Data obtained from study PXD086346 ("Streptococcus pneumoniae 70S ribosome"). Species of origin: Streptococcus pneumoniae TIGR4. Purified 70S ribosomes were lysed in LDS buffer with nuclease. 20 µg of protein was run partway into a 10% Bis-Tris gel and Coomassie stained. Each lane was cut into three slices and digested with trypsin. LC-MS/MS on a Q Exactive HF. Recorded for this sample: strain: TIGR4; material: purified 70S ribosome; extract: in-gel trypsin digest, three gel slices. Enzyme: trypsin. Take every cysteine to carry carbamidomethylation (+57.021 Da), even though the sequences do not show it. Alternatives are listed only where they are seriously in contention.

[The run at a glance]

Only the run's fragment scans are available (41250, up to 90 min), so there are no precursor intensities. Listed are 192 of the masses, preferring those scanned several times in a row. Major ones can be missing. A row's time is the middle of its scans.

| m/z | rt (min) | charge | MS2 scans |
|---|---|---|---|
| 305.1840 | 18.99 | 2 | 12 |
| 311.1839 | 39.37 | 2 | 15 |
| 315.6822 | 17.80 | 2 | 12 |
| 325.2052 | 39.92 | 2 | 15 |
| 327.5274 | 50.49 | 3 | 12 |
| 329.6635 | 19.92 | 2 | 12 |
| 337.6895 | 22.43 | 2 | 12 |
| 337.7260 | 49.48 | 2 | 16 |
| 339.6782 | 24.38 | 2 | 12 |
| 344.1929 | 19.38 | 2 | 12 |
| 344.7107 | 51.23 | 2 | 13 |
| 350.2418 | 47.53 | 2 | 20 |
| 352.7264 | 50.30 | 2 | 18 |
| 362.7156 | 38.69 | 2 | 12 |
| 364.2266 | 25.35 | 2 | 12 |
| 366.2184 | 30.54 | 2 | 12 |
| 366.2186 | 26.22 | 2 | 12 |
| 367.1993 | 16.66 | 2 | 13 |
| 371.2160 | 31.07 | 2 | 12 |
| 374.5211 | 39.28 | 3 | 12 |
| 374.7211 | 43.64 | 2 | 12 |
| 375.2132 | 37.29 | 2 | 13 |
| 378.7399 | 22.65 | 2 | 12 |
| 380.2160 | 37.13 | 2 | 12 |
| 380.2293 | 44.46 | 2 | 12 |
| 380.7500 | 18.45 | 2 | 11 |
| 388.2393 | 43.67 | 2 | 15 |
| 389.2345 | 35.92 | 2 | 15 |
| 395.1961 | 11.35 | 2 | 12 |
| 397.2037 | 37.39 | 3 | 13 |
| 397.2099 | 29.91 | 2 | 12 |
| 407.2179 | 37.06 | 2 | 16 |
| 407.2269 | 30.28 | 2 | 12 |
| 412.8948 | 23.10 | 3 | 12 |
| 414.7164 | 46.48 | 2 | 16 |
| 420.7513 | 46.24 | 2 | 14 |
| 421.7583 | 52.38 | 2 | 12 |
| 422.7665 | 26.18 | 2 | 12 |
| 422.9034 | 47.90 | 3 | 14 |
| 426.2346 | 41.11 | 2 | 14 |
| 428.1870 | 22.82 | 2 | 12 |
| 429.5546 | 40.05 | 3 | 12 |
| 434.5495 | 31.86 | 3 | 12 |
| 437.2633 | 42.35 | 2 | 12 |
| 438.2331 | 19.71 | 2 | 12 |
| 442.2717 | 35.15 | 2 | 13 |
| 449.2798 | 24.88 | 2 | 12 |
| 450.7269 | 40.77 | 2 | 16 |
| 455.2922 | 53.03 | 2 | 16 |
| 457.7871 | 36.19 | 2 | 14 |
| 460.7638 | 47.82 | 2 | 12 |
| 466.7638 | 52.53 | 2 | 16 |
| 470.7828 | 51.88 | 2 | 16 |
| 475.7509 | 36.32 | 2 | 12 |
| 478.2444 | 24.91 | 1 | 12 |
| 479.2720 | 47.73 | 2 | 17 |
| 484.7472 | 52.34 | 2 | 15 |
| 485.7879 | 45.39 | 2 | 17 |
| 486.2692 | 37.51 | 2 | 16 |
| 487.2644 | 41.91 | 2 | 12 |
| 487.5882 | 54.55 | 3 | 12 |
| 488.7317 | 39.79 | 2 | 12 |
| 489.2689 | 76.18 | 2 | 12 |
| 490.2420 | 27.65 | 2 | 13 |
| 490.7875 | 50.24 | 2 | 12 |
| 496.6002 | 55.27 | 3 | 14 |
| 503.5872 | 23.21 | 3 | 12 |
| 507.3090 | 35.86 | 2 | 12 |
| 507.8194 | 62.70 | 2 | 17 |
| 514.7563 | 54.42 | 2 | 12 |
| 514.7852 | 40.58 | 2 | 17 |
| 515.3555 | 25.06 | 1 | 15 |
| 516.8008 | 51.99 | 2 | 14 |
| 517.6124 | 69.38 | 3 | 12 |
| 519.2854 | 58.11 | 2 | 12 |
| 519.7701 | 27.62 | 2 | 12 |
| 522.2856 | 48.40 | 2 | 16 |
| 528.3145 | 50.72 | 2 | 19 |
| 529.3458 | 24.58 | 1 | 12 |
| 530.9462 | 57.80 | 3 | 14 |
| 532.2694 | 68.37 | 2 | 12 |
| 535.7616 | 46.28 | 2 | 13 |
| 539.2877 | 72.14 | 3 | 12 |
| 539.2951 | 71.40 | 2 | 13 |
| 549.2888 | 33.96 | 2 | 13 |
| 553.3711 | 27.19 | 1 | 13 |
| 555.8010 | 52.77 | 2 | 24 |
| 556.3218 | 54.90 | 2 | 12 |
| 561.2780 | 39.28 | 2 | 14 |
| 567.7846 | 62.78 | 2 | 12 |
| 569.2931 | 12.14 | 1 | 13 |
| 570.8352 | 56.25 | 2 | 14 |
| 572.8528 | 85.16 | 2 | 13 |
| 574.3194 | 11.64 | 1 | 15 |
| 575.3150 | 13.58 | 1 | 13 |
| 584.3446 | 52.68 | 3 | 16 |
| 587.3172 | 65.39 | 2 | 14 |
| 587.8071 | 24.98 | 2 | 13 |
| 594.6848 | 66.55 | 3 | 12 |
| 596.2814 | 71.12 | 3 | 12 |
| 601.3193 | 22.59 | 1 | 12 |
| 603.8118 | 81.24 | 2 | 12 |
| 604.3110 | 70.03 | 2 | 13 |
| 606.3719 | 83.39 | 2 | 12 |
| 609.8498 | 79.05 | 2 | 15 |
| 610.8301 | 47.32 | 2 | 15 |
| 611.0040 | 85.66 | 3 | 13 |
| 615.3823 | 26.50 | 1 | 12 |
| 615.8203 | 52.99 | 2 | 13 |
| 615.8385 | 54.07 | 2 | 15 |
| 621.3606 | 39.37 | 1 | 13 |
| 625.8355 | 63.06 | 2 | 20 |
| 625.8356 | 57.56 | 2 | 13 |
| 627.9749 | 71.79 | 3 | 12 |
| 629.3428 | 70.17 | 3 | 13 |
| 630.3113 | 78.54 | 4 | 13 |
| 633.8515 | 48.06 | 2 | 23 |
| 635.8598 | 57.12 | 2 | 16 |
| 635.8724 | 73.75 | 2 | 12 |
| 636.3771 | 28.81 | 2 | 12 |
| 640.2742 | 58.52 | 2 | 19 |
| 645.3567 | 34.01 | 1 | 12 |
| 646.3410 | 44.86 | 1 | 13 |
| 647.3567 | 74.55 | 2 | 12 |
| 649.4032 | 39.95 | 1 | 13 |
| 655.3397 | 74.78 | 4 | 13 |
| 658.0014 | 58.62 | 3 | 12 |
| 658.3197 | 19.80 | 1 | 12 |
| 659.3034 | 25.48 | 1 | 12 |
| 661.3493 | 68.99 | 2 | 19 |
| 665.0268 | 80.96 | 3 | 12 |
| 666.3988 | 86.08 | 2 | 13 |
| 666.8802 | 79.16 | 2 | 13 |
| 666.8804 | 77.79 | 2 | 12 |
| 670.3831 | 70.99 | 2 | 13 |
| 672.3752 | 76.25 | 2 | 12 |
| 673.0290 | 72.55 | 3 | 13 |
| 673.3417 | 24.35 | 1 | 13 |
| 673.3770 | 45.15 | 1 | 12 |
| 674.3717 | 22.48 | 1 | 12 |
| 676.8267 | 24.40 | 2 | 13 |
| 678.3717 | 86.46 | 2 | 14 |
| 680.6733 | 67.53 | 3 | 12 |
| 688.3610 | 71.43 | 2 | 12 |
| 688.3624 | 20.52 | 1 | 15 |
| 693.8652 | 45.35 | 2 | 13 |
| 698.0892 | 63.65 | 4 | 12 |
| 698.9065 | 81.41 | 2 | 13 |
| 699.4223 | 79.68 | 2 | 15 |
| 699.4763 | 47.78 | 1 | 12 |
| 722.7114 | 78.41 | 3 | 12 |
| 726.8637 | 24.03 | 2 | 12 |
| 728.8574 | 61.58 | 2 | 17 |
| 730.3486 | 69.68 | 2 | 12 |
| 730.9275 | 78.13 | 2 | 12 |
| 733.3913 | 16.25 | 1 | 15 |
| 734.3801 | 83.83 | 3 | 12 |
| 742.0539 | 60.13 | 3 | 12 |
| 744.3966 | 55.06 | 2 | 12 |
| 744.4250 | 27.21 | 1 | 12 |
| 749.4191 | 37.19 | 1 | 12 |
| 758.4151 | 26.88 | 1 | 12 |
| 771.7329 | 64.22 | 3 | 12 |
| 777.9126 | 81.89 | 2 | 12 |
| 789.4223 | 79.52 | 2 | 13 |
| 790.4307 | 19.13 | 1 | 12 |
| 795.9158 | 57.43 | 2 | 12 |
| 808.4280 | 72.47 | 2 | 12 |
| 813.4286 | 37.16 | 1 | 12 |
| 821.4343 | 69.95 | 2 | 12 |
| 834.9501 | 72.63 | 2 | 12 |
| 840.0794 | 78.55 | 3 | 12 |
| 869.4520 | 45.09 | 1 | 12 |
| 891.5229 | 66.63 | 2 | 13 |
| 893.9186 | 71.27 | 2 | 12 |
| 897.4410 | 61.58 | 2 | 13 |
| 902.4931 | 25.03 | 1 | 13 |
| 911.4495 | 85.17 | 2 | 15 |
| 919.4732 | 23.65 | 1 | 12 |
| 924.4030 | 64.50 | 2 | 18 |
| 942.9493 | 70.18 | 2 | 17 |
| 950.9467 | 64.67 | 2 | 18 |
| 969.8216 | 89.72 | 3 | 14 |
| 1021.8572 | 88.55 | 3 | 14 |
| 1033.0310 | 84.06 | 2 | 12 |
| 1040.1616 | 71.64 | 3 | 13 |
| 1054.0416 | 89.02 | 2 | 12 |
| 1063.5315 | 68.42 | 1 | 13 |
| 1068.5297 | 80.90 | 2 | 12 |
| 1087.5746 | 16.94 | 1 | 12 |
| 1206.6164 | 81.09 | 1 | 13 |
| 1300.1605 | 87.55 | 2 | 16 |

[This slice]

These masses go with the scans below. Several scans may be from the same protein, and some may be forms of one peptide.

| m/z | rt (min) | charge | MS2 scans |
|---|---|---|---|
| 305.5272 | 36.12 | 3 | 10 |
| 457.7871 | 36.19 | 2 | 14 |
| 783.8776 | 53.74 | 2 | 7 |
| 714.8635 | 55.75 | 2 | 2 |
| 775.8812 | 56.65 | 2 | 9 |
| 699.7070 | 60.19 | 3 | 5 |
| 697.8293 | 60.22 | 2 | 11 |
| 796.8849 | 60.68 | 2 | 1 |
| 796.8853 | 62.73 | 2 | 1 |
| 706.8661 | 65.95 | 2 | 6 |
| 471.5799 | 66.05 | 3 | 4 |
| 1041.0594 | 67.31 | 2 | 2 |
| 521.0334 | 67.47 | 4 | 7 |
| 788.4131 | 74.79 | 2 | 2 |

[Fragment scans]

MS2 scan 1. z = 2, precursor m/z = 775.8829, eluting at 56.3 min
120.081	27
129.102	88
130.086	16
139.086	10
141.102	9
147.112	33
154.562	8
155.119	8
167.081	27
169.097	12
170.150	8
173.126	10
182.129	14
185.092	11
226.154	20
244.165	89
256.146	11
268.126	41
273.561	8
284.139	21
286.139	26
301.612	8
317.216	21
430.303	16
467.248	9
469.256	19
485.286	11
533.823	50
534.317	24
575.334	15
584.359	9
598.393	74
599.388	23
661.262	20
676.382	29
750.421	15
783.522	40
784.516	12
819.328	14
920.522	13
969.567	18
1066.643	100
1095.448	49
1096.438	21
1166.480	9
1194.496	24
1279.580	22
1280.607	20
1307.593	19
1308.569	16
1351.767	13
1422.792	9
Likeliest peptide: RMEEDGTFEVLPK [confident]
Protein: Small ribosomal subunit protein uS2 (rpsB, Q97N56)
Explained peaks: 120.081 is immonium F | 129.102 is y1-H2O | 130.086 is y1-NH3 | 147.112 is y1 | 226.154 is y2-H2O | 244.165 is y2 | 661.262 is b5 | 819.328 is b7 | 1095.448 is b9 | 1194.496 is b10 | 1307.593 is b11
Probable second peptide in the scan: KAPSTPWGKPALGLK (2+, m/z 775.96): 317.216 is y3 | 430.303 is y4 | 598.393 is y6 | 1066.643 is y10 | 1351.767 is y13

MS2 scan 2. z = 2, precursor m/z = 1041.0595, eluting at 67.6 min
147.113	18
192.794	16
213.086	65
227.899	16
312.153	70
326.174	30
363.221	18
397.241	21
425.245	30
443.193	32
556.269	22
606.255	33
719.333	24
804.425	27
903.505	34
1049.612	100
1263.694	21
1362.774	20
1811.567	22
Likeliest peptide: IPDVMYVVDPHKEQIAVK [probable]
Protein: Small ribosomal subunit protein uS2 (rpsB, Q97N56)
Explained peaks: 147.113 is y1 | 213.086 is internal-PD | 312.153 is internal-PDV | 326.174 is b3 | 425.245 is b4 | 443.193 is internal-PDVM | 556.269 is b5 | 606.255 is internal-PDVMY | 719.333 is b6 | 1049.612 is y9 | 1263.694 is y11 | 1362.774 is y12

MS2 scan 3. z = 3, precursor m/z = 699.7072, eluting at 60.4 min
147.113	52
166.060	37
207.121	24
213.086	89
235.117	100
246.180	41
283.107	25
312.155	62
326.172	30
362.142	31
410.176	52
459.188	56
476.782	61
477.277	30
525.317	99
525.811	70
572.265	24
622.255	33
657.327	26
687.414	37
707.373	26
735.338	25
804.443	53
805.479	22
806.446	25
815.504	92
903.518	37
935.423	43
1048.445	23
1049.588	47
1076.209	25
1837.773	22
Compared with scan 2, this peptide measures about 16.00 Da heavier. Recurring here: scan 2's b3 and y1. Moved by the same mass: scan 2's b5 to 572.265, b6 to 735.338.
Likeliest peptide: IPDVM(+15.99)YVVDPHKEQIAVK [confident]
Protein: Small ribosomal subunit protein uS2 (rpsB, Q97N56)
Explained peaks: 147.113 is y1 | 246.180 is y2 | 312.155 is internal-PDV | 326.172 is b3 | 410.176 is internal-VM(+15.99)Y | 459.188 is internal-PDVM(+15.99) | 476.782 is y8++ | 525.317 is y9++ | 572.265 is b5 | 622.255 is internal-PDVM(+15.99)Y | 687.414 is y6 | 735.338 is b6 | 815.504 is y7

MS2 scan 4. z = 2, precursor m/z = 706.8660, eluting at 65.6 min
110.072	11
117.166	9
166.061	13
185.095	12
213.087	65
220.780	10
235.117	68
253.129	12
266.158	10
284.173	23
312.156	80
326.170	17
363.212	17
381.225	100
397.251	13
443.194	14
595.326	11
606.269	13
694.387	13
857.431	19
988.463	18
Relative to scan 2, this peptide measures about 668.39 Da lighter. Shared peaks include that scan's b3. Shifted by that mass: that scan's y9 to 381.225 (y3 here), y12 to 694.387 (y6 here).
Likeliest peptide: IPDVMYVVDPHK [probable]
Protein: Small ribosomal subunit protein uS2 (rpsB, Q97N56)
Explained peaks: 110.072 is immonium H | 284.173 is y2 | 312.156 is internal-PDV | 326.170 is b3 | 363.212 is y3-H2O | 381.225 is y3 | 443.194 is internal-PDVM | 595.326 is y5 | 694.387 is y6

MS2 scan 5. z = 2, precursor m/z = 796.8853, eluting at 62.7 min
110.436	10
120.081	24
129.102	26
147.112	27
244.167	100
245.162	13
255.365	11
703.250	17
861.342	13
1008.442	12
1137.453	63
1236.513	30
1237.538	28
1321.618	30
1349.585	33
Likeliest peptide: (+42.01)-RMEEDGTFEVLPK [unlikely]
Protein: Small ribosomal subunit protein uS2 (rpsB, Q97N56), if the peptide is right
Explained peaks: 120.081 is immonium F | 129.102 is y1-H2O | 147.112 is y1 | 244.167 is y2 | 861.342 is b7 | 1137.453 is b9 | 1236.513 is b10 | 1349.585 is b11

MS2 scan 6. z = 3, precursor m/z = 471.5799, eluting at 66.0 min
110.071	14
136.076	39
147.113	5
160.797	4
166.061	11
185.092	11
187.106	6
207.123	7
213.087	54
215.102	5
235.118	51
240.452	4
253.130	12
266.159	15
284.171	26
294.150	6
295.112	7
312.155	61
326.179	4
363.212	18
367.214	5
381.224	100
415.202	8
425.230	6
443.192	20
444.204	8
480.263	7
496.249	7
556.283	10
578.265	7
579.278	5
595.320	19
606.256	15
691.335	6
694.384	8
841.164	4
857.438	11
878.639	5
Same neutral mass as scan 4, at another charge and at about the same time. Recurring here: that scan's y2, y3, y5 and y6.
Likeliest peptide: IPDVMYVVDPHK [confident]
Protein: Small ribosomal subunit protein uS2 (rpsB, Q97N56)
Explained peaks: 110.071 is immonium H | 136.076 is immonium Y | 147.113 is y1 | 266.159 is y2-H2O | 284.171 is y2 | 312.155 is internal-PDV | 363.212 is y3-H2O | 381.224 is y3 | 443.192 is internal-PDVM | 496.249 is y4 | 556.283 is b5 | 595.320 is y5 | 606.256 is internal-PDVMY | 694.384 is y6 | 857.438 is y7

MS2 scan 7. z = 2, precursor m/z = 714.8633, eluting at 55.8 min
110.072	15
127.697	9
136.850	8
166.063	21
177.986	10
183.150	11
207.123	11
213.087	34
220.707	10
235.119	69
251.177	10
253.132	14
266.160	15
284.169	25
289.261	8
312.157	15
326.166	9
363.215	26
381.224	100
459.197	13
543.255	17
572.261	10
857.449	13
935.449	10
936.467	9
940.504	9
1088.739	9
Relative to scan 6, the neutral mass is about 15.99 Da heavier. The peaks in common include that scan's y2, y3 and y7.
Likeliest peptide: IPDVM(+15.99)YVVDPHK [probable]
Protein: Small ribosomal subunit protein uS2 (rpsB, Q97N56)
Explained peaks: 110.072 is immonium H | 183.150 is a2 | 266.160 is y2-H2O | 284.169 is y2 | 312.157 is internal-PDV | 326.166 is b3 | 363.215 is y3-H2O | 381.224 is y3 | 857.449 is y7

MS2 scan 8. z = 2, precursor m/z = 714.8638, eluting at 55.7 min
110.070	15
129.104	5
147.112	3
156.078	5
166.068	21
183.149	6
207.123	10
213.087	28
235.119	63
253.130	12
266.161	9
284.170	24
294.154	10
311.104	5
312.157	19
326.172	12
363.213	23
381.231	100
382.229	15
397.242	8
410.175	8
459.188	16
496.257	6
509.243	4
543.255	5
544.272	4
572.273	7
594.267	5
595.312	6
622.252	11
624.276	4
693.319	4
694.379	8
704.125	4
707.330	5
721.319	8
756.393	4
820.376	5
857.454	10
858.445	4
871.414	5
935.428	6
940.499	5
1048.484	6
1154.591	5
Same precursor as scan 7 and at about the same time. Shared peaks include that scan's b3, y2, y3 and y7.
Likeliest peptide: IPDVM(+15.99)YVVDPHK [confident]
Protein: Small ribosomal subunit protein uS2 (rpsB, Q97N56)
Explained peaks: 110.070 is immonium H | 147.112 is y1 | 183.149 is a2 | 266.161 is y2-H2O | 284.170 is y2 | 312.157 is internal-PDV | 326.172 is b3 | 363.213 is y3-H2O | 381.231 is y3 | 410.175 is internal-VM(+15.99)Y | 459.188 is internal-PDVM(+15.99) | 496.257 is y4 | 509.243 is internal-VM(+15.99)YV | 572.273 is b5 | 595.312 is y5 | 622.252 is internal-PDVM(+15.99)Y | 694.379 is y6 | 721.319 is internal-PDVM(+15.99)YV | 857.454 is y7 | 1048.484 is b9

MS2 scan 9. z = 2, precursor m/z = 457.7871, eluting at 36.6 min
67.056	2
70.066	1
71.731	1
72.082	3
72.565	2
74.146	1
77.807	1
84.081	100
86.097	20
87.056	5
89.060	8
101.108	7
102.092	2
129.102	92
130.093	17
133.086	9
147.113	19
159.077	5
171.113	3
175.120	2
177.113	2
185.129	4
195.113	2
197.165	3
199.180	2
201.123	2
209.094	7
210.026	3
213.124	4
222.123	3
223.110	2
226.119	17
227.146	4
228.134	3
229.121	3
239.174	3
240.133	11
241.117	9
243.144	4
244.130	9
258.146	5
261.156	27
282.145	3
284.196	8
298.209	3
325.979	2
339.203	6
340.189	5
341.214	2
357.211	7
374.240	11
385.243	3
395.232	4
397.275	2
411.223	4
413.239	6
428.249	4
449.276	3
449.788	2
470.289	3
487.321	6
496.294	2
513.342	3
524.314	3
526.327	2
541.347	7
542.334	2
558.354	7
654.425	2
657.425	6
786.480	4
Likeliest peptide: KEVALLNK [confident]
Protein: Small ribosomal subunit protein uS2 (rpsB, Q97N56)
Explained peaks: 72.082 is immonium V | 84.081 is immonium K-NH3 | 86.097 is immonium L/I | 87.056 is immonium N | 101.108 is a1 | 129.102 is y1-H2O | 147.113 is y1 | 240.133 is b2-H2O | 241.117 is b2-NH3 | 243.144 is y2-H2O | 244.130 is y2-NH3 | 258.146 is b2 | 261.156 is y2 | 284.196 is internal-VAL | 339.203 is b3-H2O | 340.189 is b3-NH3 | 357.211 is b3 | 374.240 is y3 | 411.223 is b4-NH3 | 413.239 is internal-EVAL | 428.249 is b4 | 449.276 is prec-NH3++ | 470.289 is y4-NH3 | 487.321 is y4 | 524.314 is b5-NH3 | 558.354 is y5 | 654.425 is b6 | 657.425 is y6 | 786.480 is y7

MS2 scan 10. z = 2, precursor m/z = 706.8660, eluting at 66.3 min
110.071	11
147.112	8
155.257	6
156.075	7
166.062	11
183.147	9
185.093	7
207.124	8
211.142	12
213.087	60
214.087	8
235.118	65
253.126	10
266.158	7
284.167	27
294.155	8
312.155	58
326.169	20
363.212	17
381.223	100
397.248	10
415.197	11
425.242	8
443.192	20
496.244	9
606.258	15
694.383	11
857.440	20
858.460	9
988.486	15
The same precursor as scan 4. Shared peaks include scan 4's b3, y2, y3 and y6.
Likeliest peptide: IPDVMYVVDPHK [confident]
Protein: Small ribosomal subunit protein uS2 (rpsB, Q97N56)
Explained peaks: 110.071 is immonium H | 147.112 is y1 | 183.147 is a2 | 207.124 is internal-PH-CO | 211.142 is b2 | 213.087 is internal-PD | 235.118 is internal-PH | 266.158 is y2-H2O | 284.167 is y2 | 312.155 is internal-PDV | 326.169 is b3 | 363.212 is y3-H2O | 381.223 is y3 | 425.242 is b4 | 443.192 is internal-PDVM | 496.244 is y4 | 606.258 is internal-PDVMY | 694.383 is y6 | 857.440 is y7 | 988.486 is y8

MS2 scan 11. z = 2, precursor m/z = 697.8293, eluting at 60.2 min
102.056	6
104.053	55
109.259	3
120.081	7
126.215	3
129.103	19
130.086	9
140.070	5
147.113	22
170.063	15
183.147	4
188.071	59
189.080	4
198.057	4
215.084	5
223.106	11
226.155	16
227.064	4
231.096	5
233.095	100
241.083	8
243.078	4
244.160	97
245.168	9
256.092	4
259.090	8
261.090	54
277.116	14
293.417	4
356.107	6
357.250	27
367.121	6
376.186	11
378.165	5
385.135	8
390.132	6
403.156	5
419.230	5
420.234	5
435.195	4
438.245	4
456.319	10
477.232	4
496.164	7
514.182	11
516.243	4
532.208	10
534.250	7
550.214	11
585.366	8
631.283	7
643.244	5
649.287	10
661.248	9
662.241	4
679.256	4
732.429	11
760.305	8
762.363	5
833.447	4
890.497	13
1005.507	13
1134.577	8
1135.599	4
Likeliest peptide: MEEDGTFEVLPK [confident]
Protein: Small ribosomal subunit protein uS2 (rpsB, Q97N56)
Explained peaks: 102.056 is immonium E | 104.053 is immonium M | 120.081 is immonium F | 129.103 is y1-H2O | 130.086 is y1-NH3 | 147.113 is y1 | 226.155 is y2-H2O | 233.095 is a2 | 243.078 is b2-H2O | 261.090 is b2 | 277.116 is internal-FE | 357.250 is y3 | 376.186 is internal-FEV | 378.165 is internal-TFE | 390.132 is b3 | 456.319 is y4 | 477.232 is internal-TFEV | 585.366 is y5 | 732.429 is y6 | 890.497 is y8 | 1134.577 is y10

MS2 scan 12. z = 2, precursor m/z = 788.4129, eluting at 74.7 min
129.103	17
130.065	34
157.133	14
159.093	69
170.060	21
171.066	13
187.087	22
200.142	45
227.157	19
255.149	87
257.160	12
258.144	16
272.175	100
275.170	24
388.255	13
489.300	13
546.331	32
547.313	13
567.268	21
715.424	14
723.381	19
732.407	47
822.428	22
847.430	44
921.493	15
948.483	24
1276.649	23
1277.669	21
Likeliest peptide: WLGGTLTN(+0.98)WGTIQK [confident]
Protein: Small ribosomal subunit protein uS2 (rpsB, Q97N56)
Explained peaks: 129.103 is y1-H2O | 159.093 is immonium W | 257.160 is y2-H2O | 258.144 is y2-NH3 | 272.175 is a2 | 275.170 is y2 | 388.255 is y3 | 489.300 is y4 | 546.331 is y5 | 732.407 is y6 | 847.430 is y7 | 948.483 is y8 | 1276.649 is y12

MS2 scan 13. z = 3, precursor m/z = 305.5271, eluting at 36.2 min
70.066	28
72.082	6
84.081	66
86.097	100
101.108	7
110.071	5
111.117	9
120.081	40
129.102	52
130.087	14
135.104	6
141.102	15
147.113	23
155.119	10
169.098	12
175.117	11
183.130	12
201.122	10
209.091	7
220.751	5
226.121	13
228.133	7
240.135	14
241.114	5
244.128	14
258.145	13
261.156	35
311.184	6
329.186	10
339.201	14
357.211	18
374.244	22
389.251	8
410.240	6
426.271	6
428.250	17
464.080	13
The same neutral mass as scan 9, at another charge and at about the same time. Shared peaks include scan 9's b2, b3, b4, y1, y2 and y3.
Likeliest peptide: KEVALLNK [confident]
Protein: Small ribosomal subunit protein uS2 (rpsB, Q97N56)
Explained peaks: 72.082 is immonium V | 84.081 is immonium K-NH3 | 86.097 is immonium L/I | 101.108 is a1 | 129.102 is y1-H2O | 130.087 is y1-NH3 | 147.113 is y1 | 228.133 is internal-LN | 240.135 is b2-H2O | 244.128 is y2-NH3 | 258.145 is b2 | 261.156 is y2 | 339.201 is b3-H2O | 357.211 is b3 | 374.244 is y3 | 410.240 is b4-H2O | 428.250 is b4

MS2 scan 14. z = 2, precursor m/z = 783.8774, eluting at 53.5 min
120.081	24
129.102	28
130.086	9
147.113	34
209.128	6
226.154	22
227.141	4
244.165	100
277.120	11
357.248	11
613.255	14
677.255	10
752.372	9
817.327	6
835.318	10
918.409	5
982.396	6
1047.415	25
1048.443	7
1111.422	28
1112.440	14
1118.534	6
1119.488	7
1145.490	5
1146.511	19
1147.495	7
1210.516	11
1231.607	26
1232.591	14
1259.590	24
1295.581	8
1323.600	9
Against scan 1, this peptide measures about 15.99 Da heavier. The peaks in common include that scan's y1 and y2. Shifted by that mass: that scan's b5 to 677.255, b7 to 835.318, b9 to 1111.422, b11 to 1323.600.
Likeliest peptide: RM(+15.99)EEDGTFEVLPK [confident]
Protein: Small ribosomal subunit protein uS2 (rpsB, Q97N56)
Explained peaks: 120.081 is immonium F | 129.102 is y1-H2O | 130.086 is y1-NH3 | 147.113 is y1 | 226.154 is y2-H2O | 227.141 is y2-NH3 | 244.165 is y2 | 277.120 is internal-FE | 357.248 is y3 | 613.255 is b5-CH4SO | 677.255 is b5 | 817.327 is b7-H2O | 835.318 is b7 | 982.396 is b8 | 1111.422 is b9 | 1146.511 is b10-CH4SO | 1210.516 is b10 | 1259.590 is b11-CH4SO | 1323.600 is b11

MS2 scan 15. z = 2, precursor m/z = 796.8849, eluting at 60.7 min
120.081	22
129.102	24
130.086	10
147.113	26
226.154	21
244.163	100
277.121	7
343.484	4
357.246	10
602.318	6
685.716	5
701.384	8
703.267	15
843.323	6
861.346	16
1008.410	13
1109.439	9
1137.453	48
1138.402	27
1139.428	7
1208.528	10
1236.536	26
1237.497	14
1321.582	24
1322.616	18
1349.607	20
Compared with scan 14, this peptide measures about 26.02 Da heavier. Recurring here: scan 14's y1, y2 and y3. Moved by the same mass: that scan's b5 to 703.267, b7 to 861.346, b8 to 1008.410, b9 to 1137.453, b10 to 1236.536.
Likeliest peptide: (+26.02)-RM(+15.99)EEDGTFEVLPK [likely]
Protein: Small ribosomal subunit protein uS2 (rpsB, Q97N56), if the peptide is right
Explained peaks: 120.081 is immonium F | 129.102 is y1-H2O | 130.086 is y1-NH3 | 147.113 is y1 | 226.154 is y2-H2O | 244.163 is y2 | 277.121 is internal-FE | 357.246 is y3 | 703.267 is b5 | 843.323 is b7-H2O | 861.346 is b7 | 1008.410 is b8 | 1137.453 is b9 | 1208.528 is a10 | 1236.536 is b10 | 1349.607 is b11

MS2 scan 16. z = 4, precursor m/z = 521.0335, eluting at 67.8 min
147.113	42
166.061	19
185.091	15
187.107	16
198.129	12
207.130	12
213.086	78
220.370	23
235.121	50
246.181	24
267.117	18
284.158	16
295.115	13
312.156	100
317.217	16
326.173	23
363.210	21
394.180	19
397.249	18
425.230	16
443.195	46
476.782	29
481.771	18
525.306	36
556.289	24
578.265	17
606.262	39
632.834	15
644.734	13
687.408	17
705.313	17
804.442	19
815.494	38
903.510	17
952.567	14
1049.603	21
The same neutral mass as scan 2, in a different charge state and at about the same time. The peaks in common include scan 2's b3, y1 and y9.
Likeliest peptide: IPDVMYVVDPHKEQIAVK [confident]
Protein: Small ribosomal subunit protein uS2 (rpsB, Q97N56)
Explained peaks: 147.113 is y1 | 246.181 is y2 | 312.156 is internal-PDV | 317.217 is y3 | 326.173 is b3 | 394.180 is internal-VMY | 443.195 is internal-PDVM | 476.782 is y8++ | 525.306 is y9++ | 556.289 is b5 | 606.262 is internal-PDVMY | 687.408 is y6 | 815.494 is y7 | 952.567 is y8 | 1049.603 is y9

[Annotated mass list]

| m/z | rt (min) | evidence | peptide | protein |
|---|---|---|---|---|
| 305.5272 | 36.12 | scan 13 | KEVALLNK | rpsB |
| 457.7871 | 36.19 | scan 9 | KEVALLNK | rpsB |
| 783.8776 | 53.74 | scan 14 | RM(+15.99)EEDGTFEVLPK | rpsB |
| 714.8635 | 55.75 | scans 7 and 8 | IPDVM(+15.99)YVVDPHK | rpsB |
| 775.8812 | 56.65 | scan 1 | RMEEDGTFEVLPK | rpsB |
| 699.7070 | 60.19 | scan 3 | IPDVM(+15.99)YVVDPHKEQIAVK | rpsB |
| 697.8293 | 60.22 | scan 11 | MEEDGTFEVLPK | rpsB |
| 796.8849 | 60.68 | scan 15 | (+26.02)-RM(+15.99)EEDGTFEVLPK (uncertain) | rpsB, if the peptide is right |
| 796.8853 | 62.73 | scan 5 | (+42.01)-RMEEDGTFEVLPK (only a guess) | rpsB, if the peptide is right |
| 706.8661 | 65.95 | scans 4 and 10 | IPDVMYVVDPHK | rpsB |
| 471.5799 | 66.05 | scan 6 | IPDVMYVVDPHK | rpsB |
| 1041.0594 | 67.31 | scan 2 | IPDVMYVVDPHKEQIAVK | rpsB |
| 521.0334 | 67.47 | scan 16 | IPDVMYVVDPHKEQIAVK | rpsB |
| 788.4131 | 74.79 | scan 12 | WLGGTLTN(+0.98)WGTIQK | rpsB |

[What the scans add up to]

- Scans 1, 2, 3, 4, 6, 7, 8, 9, 10, 11, 12, 13, 14 and 16: 6 peptides of Small ribosomal subunit protein uS2 (rpsB, Q97N56). These scans cover residues 96-109, 119-139 and 157-174 of its 259 residues. Scans 5 and 15 may belong here too.